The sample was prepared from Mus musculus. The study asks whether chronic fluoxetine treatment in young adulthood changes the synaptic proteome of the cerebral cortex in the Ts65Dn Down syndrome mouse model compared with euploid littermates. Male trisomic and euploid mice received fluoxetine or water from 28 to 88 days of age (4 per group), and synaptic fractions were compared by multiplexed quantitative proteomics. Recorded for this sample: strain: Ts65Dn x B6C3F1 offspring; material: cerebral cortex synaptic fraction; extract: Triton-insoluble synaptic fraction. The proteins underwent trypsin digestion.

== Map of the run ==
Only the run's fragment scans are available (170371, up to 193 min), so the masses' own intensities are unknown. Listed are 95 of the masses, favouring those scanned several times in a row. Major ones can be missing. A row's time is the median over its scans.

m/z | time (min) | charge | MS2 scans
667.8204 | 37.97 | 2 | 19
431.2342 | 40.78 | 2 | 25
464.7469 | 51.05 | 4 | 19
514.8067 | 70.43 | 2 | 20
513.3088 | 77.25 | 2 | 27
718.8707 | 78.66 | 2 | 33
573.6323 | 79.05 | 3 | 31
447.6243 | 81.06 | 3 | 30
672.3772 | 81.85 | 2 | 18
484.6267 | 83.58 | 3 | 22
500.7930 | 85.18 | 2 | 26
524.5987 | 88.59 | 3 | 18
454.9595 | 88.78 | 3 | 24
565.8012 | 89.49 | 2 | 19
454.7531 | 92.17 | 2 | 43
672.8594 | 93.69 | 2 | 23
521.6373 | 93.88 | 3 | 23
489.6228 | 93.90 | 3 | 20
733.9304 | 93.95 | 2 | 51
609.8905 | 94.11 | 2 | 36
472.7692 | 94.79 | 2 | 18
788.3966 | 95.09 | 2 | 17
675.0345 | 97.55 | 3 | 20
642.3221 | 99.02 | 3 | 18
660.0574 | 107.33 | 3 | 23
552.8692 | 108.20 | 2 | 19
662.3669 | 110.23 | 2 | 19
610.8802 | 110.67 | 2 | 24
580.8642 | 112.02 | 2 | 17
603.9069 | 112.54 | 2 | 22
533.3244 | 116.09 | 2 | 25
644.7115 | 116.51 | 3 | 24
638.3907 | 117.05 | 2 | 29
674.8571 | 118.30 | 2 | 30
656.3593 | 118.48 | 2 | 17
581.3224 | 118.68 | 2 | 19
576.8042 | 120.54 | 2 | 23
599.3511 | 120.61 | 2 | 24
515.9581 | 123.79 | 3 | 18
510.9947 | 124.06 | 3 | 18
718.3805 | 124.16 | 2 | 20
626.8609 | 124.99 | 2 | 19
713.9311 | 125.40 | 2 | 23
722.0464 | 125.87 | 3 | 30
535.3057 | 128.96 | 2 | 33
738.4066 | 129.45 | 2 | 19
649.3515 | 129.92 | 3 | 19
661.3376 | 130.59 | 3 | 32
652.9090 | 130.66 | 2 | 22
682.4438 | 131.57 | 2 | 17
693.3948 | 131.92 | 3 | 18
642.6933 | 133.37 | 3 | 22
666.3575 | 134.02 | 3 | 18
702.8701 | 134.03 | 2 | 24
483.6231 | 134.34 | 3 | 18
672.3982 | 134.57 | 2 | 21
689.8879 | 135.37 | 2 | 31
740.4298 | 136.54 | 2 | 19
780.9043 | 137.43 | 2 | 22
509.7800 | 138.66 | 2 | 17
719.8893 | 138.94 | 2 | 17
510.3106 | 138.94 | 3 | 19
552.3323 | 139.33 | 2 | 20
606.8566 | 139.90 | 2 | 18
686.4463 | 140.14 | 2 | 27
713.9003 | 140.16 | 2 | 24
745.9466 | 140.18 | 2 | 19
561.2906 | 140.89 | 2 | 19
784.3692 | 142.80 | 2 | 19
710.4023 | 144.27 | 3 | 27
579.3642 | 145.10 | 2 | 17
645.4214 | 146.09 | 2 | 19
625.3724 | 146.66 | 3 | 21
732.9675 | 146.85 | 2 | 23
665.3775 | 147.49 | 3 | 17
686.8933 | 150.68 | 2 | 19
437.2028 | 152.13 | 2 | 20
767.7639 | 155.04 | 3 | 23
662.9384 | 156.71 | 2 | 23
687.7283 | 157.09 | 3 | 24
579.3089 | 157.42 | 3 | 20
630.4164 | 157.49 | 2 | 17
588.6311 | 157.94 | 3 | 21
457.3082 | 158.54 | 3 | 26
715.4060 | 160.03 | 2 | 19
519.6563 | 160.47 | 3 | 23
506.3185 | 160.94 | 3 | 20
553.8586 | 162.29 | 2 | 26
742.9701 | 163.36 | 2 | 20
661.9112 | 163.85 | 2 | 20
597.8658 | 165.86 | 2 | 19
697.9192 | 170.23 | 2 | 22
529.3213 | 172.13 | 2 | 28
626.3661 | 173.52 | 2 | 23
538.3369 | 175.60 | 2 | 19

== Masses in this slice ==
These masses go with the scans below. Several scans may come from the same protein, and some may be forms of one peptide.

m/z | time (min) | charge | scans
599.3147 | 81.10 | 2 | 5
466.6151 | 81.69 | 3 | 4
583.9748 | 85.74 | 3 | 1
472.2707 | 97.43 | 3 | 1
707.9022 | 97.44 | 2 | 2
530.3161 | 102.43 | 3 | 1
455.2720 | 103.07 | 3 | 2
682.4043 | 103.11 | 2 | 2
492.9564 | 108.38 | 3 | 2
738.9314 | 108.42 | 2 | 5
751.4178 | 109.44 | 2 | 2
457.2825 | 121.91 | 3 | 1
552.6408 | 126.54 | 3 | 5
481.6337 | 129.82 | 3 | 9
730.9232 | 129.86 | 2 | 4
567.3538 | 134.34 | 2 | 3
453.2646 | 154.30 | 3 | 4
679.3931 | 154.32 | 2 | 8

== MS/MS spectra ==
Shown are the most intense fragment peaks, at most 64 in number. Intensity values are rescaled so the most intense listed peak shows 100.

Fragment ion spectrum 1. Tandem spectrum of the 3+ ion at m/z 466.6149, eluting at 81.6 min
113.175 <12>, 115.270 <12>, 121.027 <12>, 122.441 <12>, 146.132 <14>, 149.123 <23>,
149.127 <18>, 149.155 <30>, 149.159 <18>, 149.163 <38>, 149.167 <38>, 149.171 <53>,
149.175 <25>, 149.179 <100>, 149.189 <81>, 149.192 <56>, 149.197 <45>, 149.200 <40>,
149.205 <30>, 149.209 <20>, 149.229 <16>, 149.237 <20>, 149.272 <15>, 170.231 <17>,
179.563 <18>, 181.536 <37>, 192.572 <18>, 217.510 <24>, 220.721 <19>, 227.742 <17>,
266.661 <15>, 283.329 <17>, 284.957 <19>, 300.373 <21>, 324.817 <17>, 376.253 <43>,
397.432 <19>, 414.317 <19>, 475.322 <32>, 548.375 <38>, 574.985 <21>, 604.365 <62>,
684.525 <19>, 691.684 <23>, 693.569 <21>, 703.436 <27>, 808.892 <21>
Peaks accounted for: 376.253 b1; 475.322 b2; 548.375 y2; 604.365 b3; 703.436 b4
Peptide call: [TMTpro]-AVEVM[Oxidation]PK[TMTpro] (confidence 98%)

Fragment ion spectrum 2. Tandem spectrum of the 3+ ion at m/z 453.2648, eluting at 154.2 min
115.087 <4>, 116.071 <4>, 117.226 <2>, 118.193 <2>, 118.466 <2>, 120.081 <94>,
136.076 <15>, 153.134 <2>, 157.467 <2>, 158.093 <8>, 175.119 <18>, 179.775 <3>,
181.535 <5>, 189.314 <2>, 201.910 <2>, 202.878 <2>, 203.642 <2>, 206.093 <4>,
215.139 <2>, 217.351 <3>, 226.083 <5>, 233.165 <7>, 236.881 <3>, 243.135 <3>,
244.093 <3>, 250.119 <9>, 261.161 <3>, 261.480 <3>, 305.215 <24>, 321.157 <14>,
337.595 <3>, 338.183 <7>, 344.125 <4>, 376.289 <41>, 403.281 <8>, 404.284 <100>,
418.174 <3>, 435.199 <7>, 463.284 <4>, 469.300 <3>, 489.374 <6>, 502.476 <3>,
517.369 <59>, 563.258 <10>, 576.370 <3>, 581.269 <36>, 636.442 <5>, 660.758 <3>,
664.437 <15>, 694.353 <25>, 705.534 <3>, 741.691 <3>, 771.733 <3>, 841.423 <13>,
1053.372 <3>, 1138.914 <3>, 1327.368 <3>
Peaks accounted for: 120.081 imm. F; 136.076 imm. Y; 158.093 y1-17; 175.119 y1; 215.139 internal-LE-28; 226.083 internal-EN-18; 233.165 internal-IF-28; 243.135 internal-LE; 244.093 internal-EN; 261.161 internal-IF; 305.215 tag ion; 321.157 y2-17; 338.183 y2; 376.289 a1; 404.284 b1; 435.199 y3-17; 489.374 a2; 517.369 b2; 563.258 y4-18; 581.269 y4; 636.442 a3; 664.437 b3; 694.353 y5; 841.423 y6
Peptide call: [TMTpro]-VIFLENYR (confidence 99%)

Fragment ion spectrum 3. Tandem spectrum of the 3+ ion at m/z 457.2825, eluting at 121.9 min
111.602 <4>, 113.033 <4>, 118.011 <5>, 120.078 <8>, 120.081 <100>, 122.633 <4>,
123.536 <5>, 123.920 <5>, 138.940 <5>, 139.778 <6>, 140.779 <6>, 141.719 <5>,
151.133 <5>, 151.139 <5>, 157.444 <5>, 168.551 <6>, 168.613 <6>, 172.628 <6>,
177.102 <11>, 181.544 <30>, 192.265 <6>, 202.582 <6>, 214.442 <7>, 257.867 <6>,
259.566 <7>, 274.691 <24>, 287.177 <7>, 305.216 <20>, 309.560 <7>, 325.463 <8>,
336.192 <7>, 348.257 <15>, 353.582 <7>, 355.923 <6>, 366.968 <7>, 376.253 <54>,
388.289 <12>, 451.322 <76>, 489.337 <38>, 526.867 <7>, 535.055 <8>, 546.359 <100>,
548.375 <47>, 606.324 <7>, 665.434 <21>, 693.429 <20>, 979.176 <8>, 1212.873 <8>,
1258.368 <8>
Peaks accounted for: 120.081 imm. F; 274.691 y2^2; 305.216 tag ion; 348.257 a1; 376.253 b1; 451.322 y1; 489.337 b2; 546.359 b3; 548.375 y2; 665.434 a4; 693.429 b4
Peptide call: [TMTpro]-ALGFEPK[TMTpro] (confidence 98%)

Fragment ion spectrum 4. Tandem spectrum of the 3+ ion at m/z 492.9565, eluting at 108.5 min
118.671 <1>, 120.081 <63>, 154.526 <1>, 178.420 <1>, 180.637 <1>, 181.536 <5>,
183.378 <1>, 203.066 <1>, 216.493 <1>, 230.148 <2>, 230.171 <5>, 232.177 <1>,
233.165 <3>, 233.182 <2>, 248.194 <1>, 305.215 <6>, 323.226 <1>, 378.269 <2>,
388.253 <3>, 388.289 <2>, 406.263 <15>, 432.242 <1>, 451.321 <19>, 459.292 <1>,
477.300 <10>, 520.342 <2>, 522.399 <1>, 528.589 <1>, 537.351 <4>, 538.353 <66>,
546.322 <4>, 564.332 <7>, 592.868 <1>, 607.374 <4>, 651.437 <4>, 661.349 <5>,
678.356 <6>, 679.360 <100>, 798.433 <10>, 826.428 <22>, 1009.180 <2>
Peaks accounted for: 120.081 imm. F; 203.066 internal-SD; 305.215 tag ion; 378.269 a1; 406.263 b1; 451.321 y1; 459.292 b2-18; 477.300 b2; 520.342 y2-18; 538.353 y2; 546.322 b3-18; 564.332 b3; 651.437 y3; 661.349 b4-18; 679.360 b4; 798.433 a5; 826.428 b5
Peptide call: [TMTpro]-TASDFISK[TMTpro] (confidence 99%)

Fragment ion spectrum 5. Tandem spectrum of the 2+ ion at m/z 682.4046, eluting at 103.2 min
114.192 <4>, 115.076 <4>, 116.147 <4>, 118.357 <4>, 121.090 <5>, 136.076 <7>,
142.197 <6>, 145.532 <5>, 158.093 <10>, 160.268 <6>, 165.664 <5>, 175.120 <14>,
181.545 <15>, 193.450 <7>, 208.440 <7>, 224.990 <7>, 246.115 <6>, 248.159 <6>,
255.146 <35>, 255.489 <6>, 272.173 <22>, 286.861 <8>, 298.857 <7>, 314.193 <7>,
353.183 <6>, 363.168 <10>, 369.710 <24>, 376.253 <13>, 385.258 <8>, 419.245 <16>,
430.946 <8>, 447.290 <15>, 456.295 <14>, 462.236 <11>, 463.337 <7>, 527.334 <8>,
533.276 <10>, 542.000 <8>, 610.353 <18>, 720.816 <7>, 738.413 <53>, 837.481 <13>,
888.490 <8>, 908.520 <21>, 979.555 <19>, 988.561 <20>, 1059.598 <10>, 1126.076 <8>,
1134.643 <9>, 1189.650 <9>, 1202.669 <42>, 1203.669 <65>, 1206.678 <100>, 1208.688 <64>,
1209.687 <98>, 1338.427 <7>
Peaks accounted for: 136.076 imm. Y; 158.093 y1-17; 175.120 y1; 255.146 y2-17; 272.173 y2; 363.168 internal-AYQ; 376.253 b1; 385.258 y3; 447.290 b2; 456.295 y4; 462.236 internal-AYQV; 527.334 y5; 610.353 b3; 738.413 b4; 837.481 b5; 908.520 b6; 979.555 b7; 988.561 y9
Peptide call: [TMTpro]-AAYQVAALPR (confidence 99%)

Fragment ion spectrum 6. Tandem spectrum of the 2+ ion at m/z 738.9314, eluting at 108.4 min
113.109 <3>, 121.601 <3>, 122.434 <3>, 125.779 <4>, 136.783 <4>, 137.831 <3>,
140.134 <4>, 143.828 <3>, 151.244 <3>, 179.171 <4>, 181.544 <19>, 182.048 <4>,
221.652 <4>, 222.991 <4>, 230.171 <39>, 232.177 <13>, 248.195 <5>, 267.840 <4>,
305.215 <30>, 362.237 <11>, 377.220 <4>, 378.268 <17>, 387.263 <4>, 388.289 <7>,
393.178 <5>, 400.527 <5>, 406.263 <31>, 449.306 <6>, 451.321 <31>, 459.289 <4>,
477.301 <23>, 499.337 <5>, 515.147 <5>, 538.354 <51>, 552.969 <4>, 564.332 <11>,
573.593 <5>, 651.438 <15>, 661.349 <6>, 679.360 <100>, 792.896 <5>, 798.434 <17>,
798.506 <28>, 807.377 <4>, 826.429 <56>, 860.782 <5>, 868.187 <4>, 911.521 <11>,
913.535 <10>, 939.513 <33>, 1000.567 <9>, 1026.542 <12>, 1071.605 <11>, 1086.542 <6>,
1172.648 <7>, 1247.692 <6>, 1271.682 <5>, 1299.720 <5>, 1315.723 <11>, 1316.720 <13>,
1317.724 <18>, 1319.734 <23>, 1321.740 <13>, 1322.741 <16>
Same neutral mass as scan 4, in a different charge state and at about the same time. Recurring here: scan 4's b1, b2, b3, b4, b5, y1, y2 and y3.
Peaks accounted for: 305.215 tag ion; 378.268 a1; 406.263 b1; 449.306 a2; 451.321 y1; 459.289 b2-18; 477.301 b2; 538.354 y2; 564.332 b3; 651.438 y3; 661.349 b4-18; 679.360 b4; 798.434 a5; 798.506 y4; 826.429 b5; 911.521 a6; 913.535 y5; 939.513 b6; 1000.567 y6; 1026.542 b7; 1071.605 y7
Peptide call: [TMTpro]-TASDFISK[TMTpro] (confidence 99%)

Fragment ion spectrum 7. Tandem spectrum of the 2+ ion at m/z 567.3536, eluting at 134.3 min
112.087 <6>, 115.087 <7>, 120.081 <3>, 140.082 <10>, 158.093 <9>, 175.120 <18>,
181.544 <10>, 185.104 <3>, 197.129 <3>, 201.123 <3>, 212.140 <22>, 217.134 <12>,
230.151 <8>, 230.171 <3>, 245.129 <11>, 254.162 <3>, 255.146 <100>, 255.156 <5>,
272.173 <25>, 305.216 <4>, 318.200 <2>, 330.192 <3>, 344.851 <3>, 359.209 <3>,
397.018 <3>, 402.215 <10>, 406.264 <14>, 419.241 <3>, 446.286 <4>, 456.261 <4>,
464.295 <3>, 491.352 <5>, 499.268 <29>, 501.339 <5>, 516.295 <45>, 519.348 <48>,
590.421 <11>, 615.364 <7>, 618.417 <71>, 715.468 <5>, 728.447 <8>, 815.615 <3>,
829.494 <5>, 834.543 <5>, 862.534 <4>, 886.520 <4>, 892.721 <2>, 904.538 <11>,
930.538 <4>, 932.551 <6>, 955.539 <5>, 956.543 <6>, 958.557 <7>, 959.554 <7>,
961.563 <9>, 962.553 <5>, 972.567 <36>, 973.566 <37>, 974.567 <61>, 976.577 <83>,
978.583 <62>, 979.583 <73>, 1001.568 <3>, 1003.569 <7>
Peaks accounted for: 112.087 imm. R-17; 120.081 imm. F; 158.093 y1-17; 175.120 y1; 197.129 internal-VP; 217.134 internal-PF-28; 245.129 internal-PF; 254.162 y2-18; 255.146 y2-17; 272.173 y2; 305.216 tag ion; 402.215 y3-17; 406.264 b1; 419.241 y3; 491.352 a2; 499.268 y4-17; 501.339 b2-18; 516.295 y4; 519.348 b2; 590.421 a3; 615.364 y5; 618.417 b3; 715.468 b4; 728.447 y6; 834.543 a5; 862.534 b5
Peptide call: [TMTpro]-TLVPFPR (confidence 99%)

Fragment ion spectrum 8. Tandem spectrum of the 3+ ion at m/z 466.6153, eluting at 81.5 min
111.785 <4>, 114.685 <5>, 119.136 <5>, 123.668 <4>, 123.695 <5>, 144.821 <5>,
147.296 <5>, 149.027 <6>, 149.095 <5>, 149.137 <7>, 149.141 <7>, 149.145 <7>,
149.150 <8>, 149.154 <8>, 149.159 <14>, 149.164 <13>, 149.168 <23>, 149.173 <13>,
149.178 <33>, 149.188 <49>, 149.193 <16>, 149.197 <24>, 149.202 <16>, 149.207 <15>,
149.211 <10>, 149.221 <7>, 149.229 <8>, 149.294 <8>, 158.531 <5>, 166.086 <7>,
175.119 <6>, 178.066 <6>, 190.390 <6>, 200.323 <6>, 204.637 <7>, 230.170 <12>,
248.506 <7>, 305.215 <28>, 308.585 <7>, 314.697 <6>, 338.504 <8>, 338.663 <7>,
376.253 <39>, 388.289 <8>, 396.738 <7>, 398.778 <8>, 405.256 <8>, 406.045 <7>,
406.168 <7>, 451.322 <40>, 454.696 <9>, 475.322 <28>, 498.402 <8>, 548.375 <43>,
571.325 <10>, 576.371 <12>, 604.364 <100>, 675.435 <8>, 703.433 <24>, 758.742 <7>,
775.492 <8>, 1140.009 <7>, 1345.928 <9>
Same precursor as scan 1 and at about the same time. Recurring here: scan 1's b1, b2, b3, b4 and y2.
Peaks accounted for: 305.215 tag ion; 376.253 b1; 451.322 y1; 475.322 b2; 548.375 y2; 576.371 a3; 604.364 b3; 675.435 a4; 703.433 b4
Peptide call: [TMTpro]-AVEVM[Oxidation]PK[TMTpro] (confidence 99%)

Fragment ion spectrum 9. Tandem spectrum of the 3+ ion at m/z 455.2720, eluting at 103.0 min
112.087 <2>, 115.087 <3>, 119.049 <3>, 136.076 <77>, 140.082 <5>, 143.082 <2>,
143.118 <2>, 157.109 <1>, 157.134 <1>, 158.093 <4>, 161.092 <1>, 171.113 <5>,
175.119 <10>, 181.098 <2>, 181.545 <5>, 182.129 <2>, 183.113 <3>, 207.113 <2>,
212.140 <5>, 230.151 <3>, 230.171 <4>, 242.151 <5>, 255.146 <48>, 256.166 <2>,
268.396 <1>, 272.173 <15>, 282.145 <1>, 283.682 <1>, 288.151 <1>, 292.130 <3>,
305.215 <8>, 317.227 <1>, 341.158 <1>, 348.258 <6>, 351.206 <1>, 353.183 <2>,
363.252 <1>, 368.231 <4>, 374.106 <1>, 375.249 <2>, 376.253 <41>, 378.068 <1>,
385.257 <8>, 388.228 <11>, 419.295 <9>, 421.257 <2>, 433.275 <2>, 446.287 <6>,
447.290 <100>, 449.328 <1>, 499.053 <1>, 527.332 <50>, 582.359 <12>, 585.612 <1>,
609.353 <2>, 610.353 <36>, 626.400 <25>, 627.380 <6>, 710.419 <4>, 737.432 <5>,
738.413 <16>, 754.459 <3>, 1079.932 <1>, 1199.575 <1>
Same neutral mass as scan 5, in a different charge state and at about the same time. The peaks in common include that scan's b1, b2, b3, b4, y1, y2, y3 and y5.
Peaks accounted for: 112.087 imm. R-17; 115.087 internal-AA-28; 136.076 imm. Y; 143.082 internal-AA; 143.118 internal-VA-28; 157.109 y1-18; 158.093 y1-17; 171.113 internal-VA; 175.119 y1; 242.151 internal-VAA; 255.146 y2-17; 256.166 internal-AAL; 272.173 y2; 292.130 internal-YQ; 305.215 tag ion; 348.258 a1; 368.231 y3-17; 376.253 b1; 385.257 y3; 419.295 a2; 447.290 b2; 527.332 y5; 582.359 a3; 610.353 b3; 626.400 y6; 710.419 a4; 737.432 y7-17; 738.413 b4; 754.459 y7
Peptide call: [TMTpro]-AAYQVAALPR (confidence 99%)

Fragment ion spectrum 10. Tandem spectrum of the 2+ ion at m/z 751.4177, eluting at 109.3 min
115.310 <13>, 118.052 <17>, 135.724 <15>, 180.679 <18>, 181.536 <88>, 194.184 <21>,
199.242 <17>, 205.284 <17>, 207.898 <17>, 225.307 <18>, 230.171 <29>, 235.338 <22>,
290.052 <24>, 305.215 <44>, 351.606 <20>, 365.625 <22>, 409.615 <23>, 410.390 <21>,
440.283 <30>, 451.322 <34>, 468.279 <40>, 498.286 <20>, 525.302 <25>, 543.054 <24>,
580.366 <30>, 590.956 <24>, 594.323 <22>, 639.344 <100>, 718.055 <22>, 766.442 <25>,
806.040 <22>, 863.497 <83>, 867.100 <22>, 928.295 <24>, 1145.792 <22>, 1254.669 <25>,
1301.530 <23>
Peaks accounted for: 305.215 tag ion; 440.283 a1; 451.322 y1; 468.279 b1; 525.302 b2; 580.366 y2; 639.344 b3; 766.442 y3; 863.497 y4
Peptide call: [TMTpro]-YGNPWEK[TMTpro] (confidence 99%)

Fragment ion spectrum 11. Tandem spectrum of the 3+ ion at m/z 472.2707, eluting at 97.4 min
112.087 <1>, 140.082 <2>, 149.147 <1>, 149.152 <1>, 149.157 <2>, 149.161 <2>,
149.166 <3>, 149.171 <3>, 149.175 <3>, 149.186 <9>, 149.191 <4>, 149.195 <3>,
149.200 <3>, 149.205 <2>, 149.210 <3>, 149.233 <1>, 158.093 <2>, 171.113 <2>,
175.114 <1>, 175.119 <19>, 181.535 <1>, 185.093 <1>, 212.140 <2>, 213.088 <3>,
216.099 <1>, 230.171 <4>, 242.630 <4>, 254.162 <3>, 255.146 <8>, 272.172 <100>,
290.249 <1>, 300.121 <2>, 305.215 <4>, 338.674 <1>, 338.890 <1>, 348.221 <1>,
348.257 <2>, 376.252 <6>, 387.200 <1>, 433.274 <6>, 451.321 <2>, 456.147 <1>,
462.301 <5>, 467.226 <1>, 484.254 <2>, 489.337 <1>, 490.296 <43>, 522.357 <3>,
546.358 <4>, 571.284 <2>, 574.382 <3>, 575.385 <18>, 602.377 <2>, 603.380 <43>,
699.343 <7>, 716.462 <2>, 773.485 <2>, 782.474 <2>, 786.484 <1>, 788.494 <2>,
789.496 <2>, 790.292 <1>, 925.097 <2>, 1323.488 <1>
Peaks accounted for: 112.087 imm. R-17; 158.093 y1-17; 171.113 internal-GL; 175.119 y1; 185.093 internal-SP; 213.088 internal-PD; 216.099 internal-GAS; 242.630 y4^2; 254.162 y2-18; 255.146 y2-17; 272.172 y2; 300.121 internal-SPD; 305.215 tag ion; 348.257 a1; 376.252 b1; 387.200 y3; 433.274 b2; 462.301 a3; 467.226 y4-17; 484.254 y4; 490.296 b3; 571.284 y5; 575.385 a4; 603.380 b4; 699.343 y7; 716.462 b5; 773.485 b6
Peptide call: [TMTpro]-AGGLLGASPDPR (confidence 99%)

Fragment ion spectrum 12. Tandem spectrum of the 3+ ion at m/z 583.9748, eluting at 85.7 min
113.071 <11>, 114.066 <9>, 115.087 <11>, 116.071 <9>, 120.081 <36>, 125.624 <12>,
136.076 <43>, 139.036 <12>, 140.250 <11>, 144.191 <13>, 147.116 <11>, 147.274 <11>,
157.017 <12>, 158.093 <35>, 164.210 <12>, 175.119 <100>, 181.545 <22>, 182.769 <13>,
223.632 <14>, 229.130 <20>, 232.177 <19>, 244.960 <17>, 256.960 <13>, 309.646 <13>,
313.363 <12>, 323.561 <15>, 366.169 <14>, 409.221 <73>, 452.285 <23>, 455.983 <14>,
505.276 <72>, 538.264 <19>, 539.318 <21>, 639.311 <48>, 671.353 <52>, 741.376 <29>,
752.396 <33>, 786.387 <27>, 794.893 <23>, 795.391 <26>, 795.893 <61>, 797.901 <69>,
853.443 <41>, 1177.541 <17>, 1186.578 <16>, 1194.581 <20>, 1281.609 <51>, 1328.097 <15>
Peaks accounted for: 120.081 imm. F; 136.076 imm. Y; 158.093 y1-17; 175.119 y1; 229.130 y2-17; 409.221 y3; 452.285 b1; 505.276 y8^2; 538.264 y4; 539.318 b2; 639.311 y5; 671.353 b9^2; 741.376 b4; 752.396 y6; 853.443 y7; 1194.581 y10-17; 1281.609 y11-17
Peptide call: [TMTpro]-FSSDRTITEYAR (confidence 99%)

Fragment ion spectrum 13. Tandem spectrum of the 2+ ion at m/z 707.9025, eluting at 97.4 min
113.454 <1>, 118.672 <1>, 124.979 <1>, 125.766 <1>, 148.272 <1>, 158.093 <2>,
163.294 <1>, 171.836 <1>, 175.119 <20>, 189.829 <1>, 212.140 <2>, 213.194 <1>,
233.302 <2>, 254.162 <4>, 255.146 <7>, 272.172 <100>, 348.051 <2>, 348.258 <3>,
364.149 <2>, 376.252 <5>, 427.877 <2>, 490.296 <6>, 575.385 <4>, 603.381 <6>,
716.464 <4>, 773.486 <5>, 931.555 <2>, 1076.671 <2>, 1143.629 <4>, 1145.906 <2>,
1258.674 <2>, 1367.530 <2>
Same neutral mass as scan 11, in a different charge state and at about the same time. The peaks in common include scan 11's b1, b3, b4, b5, b6, y1 and y2.
Peaks accounted for: 158.093 y1-17; 175.119 y1; 254.162 y2-18; 255.146 y2-17; 272.172 y2; 348.258 a1; 376.252 b1; 490.296 b3; 575.385 a4; 603.381 b4; 716.464 b5; 773.486 b6; 931.555 b8; 1143.629 b10
Peptide call: [TMTpro]-AGGLLGASPDPR (confidence 99%)

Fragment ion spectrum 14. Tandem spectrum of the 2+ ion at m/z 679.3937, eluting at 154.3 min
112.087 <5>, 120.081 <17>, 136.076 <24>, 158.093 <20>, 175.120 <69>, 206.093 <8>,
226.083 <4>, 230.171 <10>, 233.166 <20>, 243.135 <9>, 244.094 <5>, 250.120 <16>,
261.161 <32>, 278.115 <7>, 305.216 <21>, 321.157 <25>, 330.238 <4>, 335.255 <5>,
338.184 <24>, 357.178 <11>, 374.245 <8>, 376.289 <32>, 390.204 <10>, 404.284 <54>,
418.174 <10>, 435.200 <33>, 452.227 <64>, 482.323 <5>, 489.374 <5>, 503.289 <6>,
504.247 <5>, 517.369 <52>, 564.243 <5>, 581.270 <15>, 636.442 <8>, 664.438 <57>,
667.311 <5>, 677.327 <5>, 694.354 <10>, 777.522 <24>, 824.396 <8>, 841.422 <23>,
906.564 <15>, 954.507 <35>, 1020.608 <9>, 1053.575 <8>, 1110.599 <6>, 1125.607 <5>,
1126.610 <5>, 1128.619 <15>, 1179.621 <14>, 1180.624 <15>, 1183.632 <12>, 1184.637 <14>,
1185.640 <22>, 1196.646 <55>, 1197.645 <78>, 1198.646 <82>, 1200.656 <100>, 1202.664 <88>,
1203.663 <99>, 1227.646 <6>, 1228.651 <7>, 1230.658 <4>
Same neutral mass as scan 2, in a different charge state and at about the same time. The peaks in common include scan 2's b1, b2, b3, y1, y2, y4, y5 and y6.
Peaks accounted for: 112.087 imm. R-17; 120.081 imm. F; 136.076 imm. Y; 158.093 y1-17; 175.120 y1; 226.083 internal-EN-18; 233.166 internal-IF-28; 243.135 internal-LE; 244.094 internal-EN; 250.120 internal-NY-28; 261.161 internal-IF; 278.115 internal-NY; 305.216 tag ion; 321.157 y2-17; 338.184 y2; 357.178 internal-LEN; 374.245 internal-IFL; 376.289 a1; 390.204 internal-FLE; 404.284 b1; 435.200 y3-17; 452.227 y3; 489.374 a2; 503.289 internal-IFLE; 504.247 internal-FLEN; 517.369 b2; 564.243 y4-17; 581.270 y4; 636.442 a3; 664.438 b3; 677.327 y5-17; 694.354 y5; 777.522 b4; 824.396 y6-17; 841.422 y6; 906.564 b5; 954.507 y7; 1020.608 b6
Peptide call: [TMTpro]-VIFLENYR (confidence 99%)

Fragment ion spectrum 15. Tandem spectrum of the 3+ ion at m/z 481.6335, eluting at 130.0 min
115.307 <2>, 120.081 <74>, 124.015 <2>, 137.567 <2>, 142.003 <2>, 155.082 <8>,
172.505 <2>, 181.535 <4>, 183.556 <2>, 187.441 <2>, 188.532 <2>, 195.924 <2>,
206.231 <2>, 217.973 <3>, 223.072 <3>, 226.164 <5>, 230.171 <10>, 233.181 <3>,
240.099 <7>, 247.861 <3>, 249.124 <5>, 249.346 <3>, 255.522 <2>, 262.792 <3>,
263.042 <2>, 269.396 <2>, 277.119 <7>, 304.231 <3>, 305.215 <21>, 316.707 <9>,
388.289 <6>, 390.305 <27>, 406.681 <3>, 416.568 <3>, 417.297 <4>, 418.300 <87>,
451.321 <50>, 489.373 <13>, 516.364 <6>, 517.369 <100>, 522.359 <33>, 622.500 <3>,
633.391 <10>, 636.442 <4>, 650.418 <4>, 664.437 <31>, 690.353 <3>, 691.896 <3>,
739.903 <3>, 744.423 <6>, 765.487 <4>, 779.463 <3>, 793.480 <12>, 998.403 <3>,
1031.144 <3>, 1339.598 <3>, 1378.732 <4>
Peaks accounted for: 120.081 imm. F; 226.164 y1^2; 249.124 internal-FE-28; 277.119 internal-FE; 305.215 tag ion; 390.305 a1; 418.300 b1; 451.321 y1; 489.373 a2; 517.369 b2; 522.359 y2; 633.391 y3-17; 636.442 a3; 650.418 y3; 664.437 b3; 765.487 a4; 779.463 y4; 793.480 b4
Peptide call: [TMTpro]-LVFEQAK[TMTpro] (confidence 99%)

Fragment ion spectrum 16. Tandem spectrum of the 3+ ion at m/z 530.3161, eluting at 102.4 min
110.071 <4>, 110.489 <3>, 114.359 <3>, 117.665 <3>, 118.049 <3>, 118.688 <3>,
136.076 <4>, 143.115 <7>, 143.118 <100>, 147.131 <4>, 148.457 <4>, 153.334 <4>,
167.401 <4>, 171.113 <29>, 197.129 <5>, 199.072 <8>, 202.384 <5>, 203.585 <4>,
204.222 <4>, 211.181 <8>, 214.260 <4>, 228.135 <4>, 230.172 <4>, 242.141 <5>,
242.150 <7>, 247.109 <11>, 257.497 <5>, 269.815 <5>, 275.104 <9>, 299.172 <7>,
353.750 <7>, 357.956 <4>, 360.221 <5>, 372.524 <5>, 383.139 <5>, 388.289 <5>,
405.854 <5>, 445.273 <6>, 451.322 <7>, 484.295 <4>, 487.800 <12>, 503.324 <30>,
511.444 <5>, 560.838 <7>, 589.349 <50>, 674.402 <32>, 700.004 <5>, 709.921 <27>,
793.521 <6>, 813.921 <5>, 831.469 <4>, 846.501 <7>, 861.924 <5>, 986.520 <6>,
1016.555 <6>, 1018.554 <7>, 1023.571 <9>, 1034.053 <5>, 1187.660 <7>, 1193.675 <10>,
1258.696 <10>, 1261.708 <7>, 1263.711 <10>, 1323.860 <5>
Peaks accounted for: 143.118 a2; 171.113 b2; 228.135 internal-GLG; 242.150 b3; 299.172 b4; 353.750 y3^2; 445.273 y5-17^2; 451.322 y1; 503.324 y6^2; 560.838 y7^2; 589.349 y8^2; 674.402 y10^2; 709.921 y11^2
Peptide call: GIAGLGDVAEVRK[TMTpro] (confidence 99%)

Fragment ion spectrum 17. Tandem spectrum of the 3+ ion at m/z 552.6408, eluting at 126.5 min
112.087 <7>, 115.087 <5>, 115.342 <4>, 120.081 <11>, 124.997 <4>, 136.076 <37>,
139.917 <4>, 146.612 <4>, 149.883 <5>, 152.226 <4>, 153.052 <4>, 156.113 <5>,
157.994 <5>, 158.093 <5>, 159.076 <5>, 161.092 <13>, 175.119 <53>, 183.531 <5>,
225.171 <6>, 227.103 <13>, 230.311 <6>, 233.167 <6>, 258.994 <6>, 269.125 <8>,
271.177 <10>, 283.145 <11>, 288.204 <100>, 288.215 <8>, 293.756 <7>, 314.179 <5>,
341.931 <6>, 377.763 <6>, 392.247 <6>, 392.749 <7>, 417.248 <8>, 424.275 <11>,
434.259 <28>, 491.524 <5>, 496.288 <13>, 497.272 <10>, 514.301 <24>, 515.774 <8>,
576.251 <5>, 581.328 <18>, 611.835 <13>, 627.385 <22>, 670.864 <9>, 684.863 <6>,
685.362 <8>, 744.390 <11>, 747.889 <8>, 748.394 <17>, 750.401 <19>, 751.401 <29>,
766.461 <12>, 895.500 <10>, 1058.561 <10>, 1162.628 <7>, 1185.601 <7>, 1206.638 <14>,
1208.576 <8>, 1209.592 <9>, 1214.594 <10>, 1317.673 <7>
Peaks accounted for: 112.087 imm. R-17; 120.081 imm. F; 136.076 imm. Y; 158.093 y1-17; 175.119 y1; 227.103 internal-PE; 271.177 y2-17; 288.204 y2; 392.247 y6^2; 417.248 y3; 434.259 b1; 496.288 y4-18; 497.272 y4-17; 514.301 y4; 581.328 b2; 611.835 y9^2; 627.385 y5; 684.863 b8^2; 685.362 b8^2+i; 744.390 b3; 766.461 y6-17; 895.500 y7-17; 1058.561 y8-17
Peptide call: [TMTpro]-EFYERLPELR (confidence 99%)

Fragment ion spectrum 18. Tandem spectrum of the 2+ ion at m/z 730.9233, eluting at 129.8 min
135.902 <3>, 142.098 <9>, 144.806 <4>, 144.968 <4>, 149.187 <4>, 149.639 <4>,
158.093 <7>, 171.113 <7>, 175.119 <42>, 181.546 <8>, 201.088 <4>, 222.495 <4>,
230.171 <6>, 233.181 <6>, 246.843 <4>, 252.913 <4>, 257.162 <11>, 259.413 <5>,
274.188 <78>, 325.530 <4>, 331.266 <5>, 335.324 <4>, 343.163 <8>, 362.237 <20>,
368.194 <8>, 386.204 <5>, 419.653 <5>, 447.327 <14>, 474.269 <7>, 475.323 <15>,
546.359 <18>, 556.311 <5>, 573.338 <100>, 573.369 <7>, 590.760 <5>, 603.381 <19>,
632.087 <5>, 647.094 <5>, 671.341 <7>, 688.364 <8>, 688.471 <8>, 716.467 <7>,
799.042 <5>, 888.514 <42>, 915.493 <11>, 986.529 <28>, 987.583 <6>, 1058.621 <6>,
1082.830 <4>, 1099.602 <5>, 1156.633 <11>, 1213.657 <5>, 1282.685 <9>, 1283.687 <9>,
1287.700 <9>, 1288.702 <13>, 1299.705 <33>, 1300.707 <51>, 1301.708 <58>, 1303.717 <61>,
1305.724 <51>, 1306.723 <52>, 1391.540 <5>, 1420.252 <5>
Peaks accounted for: 158.093 y1-17; 171.113 internal-GL; 175.119 y1; 201.088 internal-AE; 257.162 y2-17; 274.188 y2; 343.163 internal-GLGD; 362.237 b1; 386.204 y3-17; 447.327 a2; 474.269 y4; 475.323 b2; 546.359 b3; 556.311 y5-17; 573.338 y5; 603.381 b4; 671.341 y6-17; 688.364 y6; 688.471 a5; 716.467 b5; 888.514 b7; 915.493 y9; 986.529 y10; 987.583 b8; 1058.621 b9
Peptide call: [TMTpro]-GIAGLGDVAEVR (confidence 99%)

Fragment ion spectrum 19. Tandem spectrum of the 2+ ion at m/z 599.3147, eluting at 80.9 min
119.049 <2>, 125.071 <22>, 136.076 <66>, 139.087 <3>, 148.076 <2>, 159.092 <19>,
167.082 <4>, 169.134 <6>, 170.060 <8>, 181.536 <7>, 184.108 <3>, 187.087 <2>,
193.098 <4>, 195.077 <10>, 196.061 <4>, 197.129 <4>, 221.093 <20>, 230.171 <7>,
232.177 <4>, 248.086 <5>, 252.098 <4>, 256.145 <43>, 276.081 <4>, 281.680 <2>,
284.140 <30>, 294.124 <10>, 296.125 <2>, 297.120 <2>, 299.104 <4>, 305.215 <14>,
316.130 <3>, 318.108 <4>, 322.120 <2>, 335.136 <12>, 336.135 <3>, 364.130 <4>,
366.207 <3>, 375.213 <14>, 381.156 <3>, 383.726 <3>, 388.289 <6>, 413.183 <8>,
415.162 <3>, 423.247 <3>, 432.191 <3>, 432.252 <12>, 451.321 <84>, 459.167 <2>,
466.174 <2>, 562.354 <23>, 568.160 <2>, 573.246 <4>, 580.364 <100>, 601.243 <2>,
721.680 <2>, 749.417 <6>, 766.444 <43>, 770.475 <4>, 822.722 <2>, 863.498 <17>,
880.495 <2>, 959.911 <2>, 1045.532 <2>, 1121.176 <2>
Compared with scan 10, this peptide measures about 304.21 Da lighter. Shared peaks include that scan's y1, y2, y3 and y4. Shifted by that mass: scan 10's b2 to 221.093, b3 to 335.136.
Peaks accounted for: 136.076 imm. Y; 159.092 imm. W; 193.098 a2; 221.093 b2; 256.145 internal-PW-28; 284.140 internal-PW; 305.215 tag ion; 316.130 internal-WE; 318.108 b3-17; 335.136 b3; 413.183 internal-PWE; 415.162 b4-17; 423.247 y4-18^2; 432.191 b4; 432.252 y4^2; 451.321 y1; 562.354 y2-18; 580.364 y2; 601.243 b5-17; 749.417 y3-17; 766.444 y3; 863.498 y4
Peptide call: YGNPWEK[TMTpro] (confidence 95%)

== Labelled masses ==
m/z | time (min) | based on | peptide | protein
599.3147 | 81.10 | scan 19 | YGNPWEK[TMTpro] | Pygb (or a close relative)
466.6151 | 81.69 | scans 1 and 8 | [TMTpro]-AVEVM[Oxidation]PK[TMTpro] | Gsn
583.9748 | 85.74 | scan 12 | [TMTpro]-FSSDRTITEYAR | Pygb
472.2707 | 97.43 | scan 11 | [TMTpro]-AGGLLGASPDPR | Derpc
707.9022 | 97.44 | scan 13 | [TMTpro]-AGGLLGASPDPR | Derpc
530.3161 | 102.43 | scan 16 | GIAGLGDVAEVRK[TMTpro] | Pygb
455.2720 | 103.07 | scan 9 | [TMTpro]-AAYQVAALPR | Rida
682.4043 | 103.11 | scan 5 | [TMTpro]-AAYQVAALPR | Rida
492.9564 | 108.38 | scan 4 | [TMTpro]-TASDFISK[TMTpro] | Gsn
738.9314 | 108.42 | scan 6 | [TMTpro]-TASDFISK[TMTpro] | Gsn
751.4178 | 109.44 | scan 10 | [TMTpro]-YGNPWEK[TMTpro] | Pygb (or a close relative)
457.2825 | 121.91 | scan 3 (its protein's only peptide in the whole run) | [TMTpro]-ALGFEPK[TMTpro] | Cetn2 (or a close relative) (rests on one peptide)
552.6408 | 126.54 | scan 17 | [TMTpro]-EFYERLPELR | Pygb
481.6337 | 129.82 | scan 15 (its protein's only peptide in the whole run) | [TMTpro]-LVFEQAK[TMTpro] | Niban2 (rests on one peptide)
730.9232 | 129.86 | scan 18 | [TMTpro]-GIAGLGDVAEVR | Pygb
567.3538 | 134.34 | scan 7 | [TMTpro]-TLVPFPR | Derpc
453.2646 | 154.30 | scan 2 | [TMTpro]-VIFLENYR | Pygb (or a close relative)
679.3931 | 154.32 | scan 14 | [TMTpro]-VIFLENYR | Pygb (or a close relative)

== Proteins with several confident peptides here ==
- Scans 1, 4, 6 and 8: 2 peptides of Gelsolin (Gsn, P13020). These scans cover residues 359-366 and 576-582 of its 780 residues.
- Scans 2, 10, 12, 14, 16, 17, 18 and 19: 6 peptides of Glycogen phosphorylase, brain form (Pygb, Q8CI94). These scans cover residues 18-30, 186-192, 643-650, 731-740 and 812-823 of its 843 residues. 2 of the peptides could also come from a close relative.
- Scans 7, 11 and 13: 2 peptides of Decreased expression in renal and prostate cancer protein (Derpc, P0CG14). These scans cover residues 153-164 and 497-503 of its 533 residues.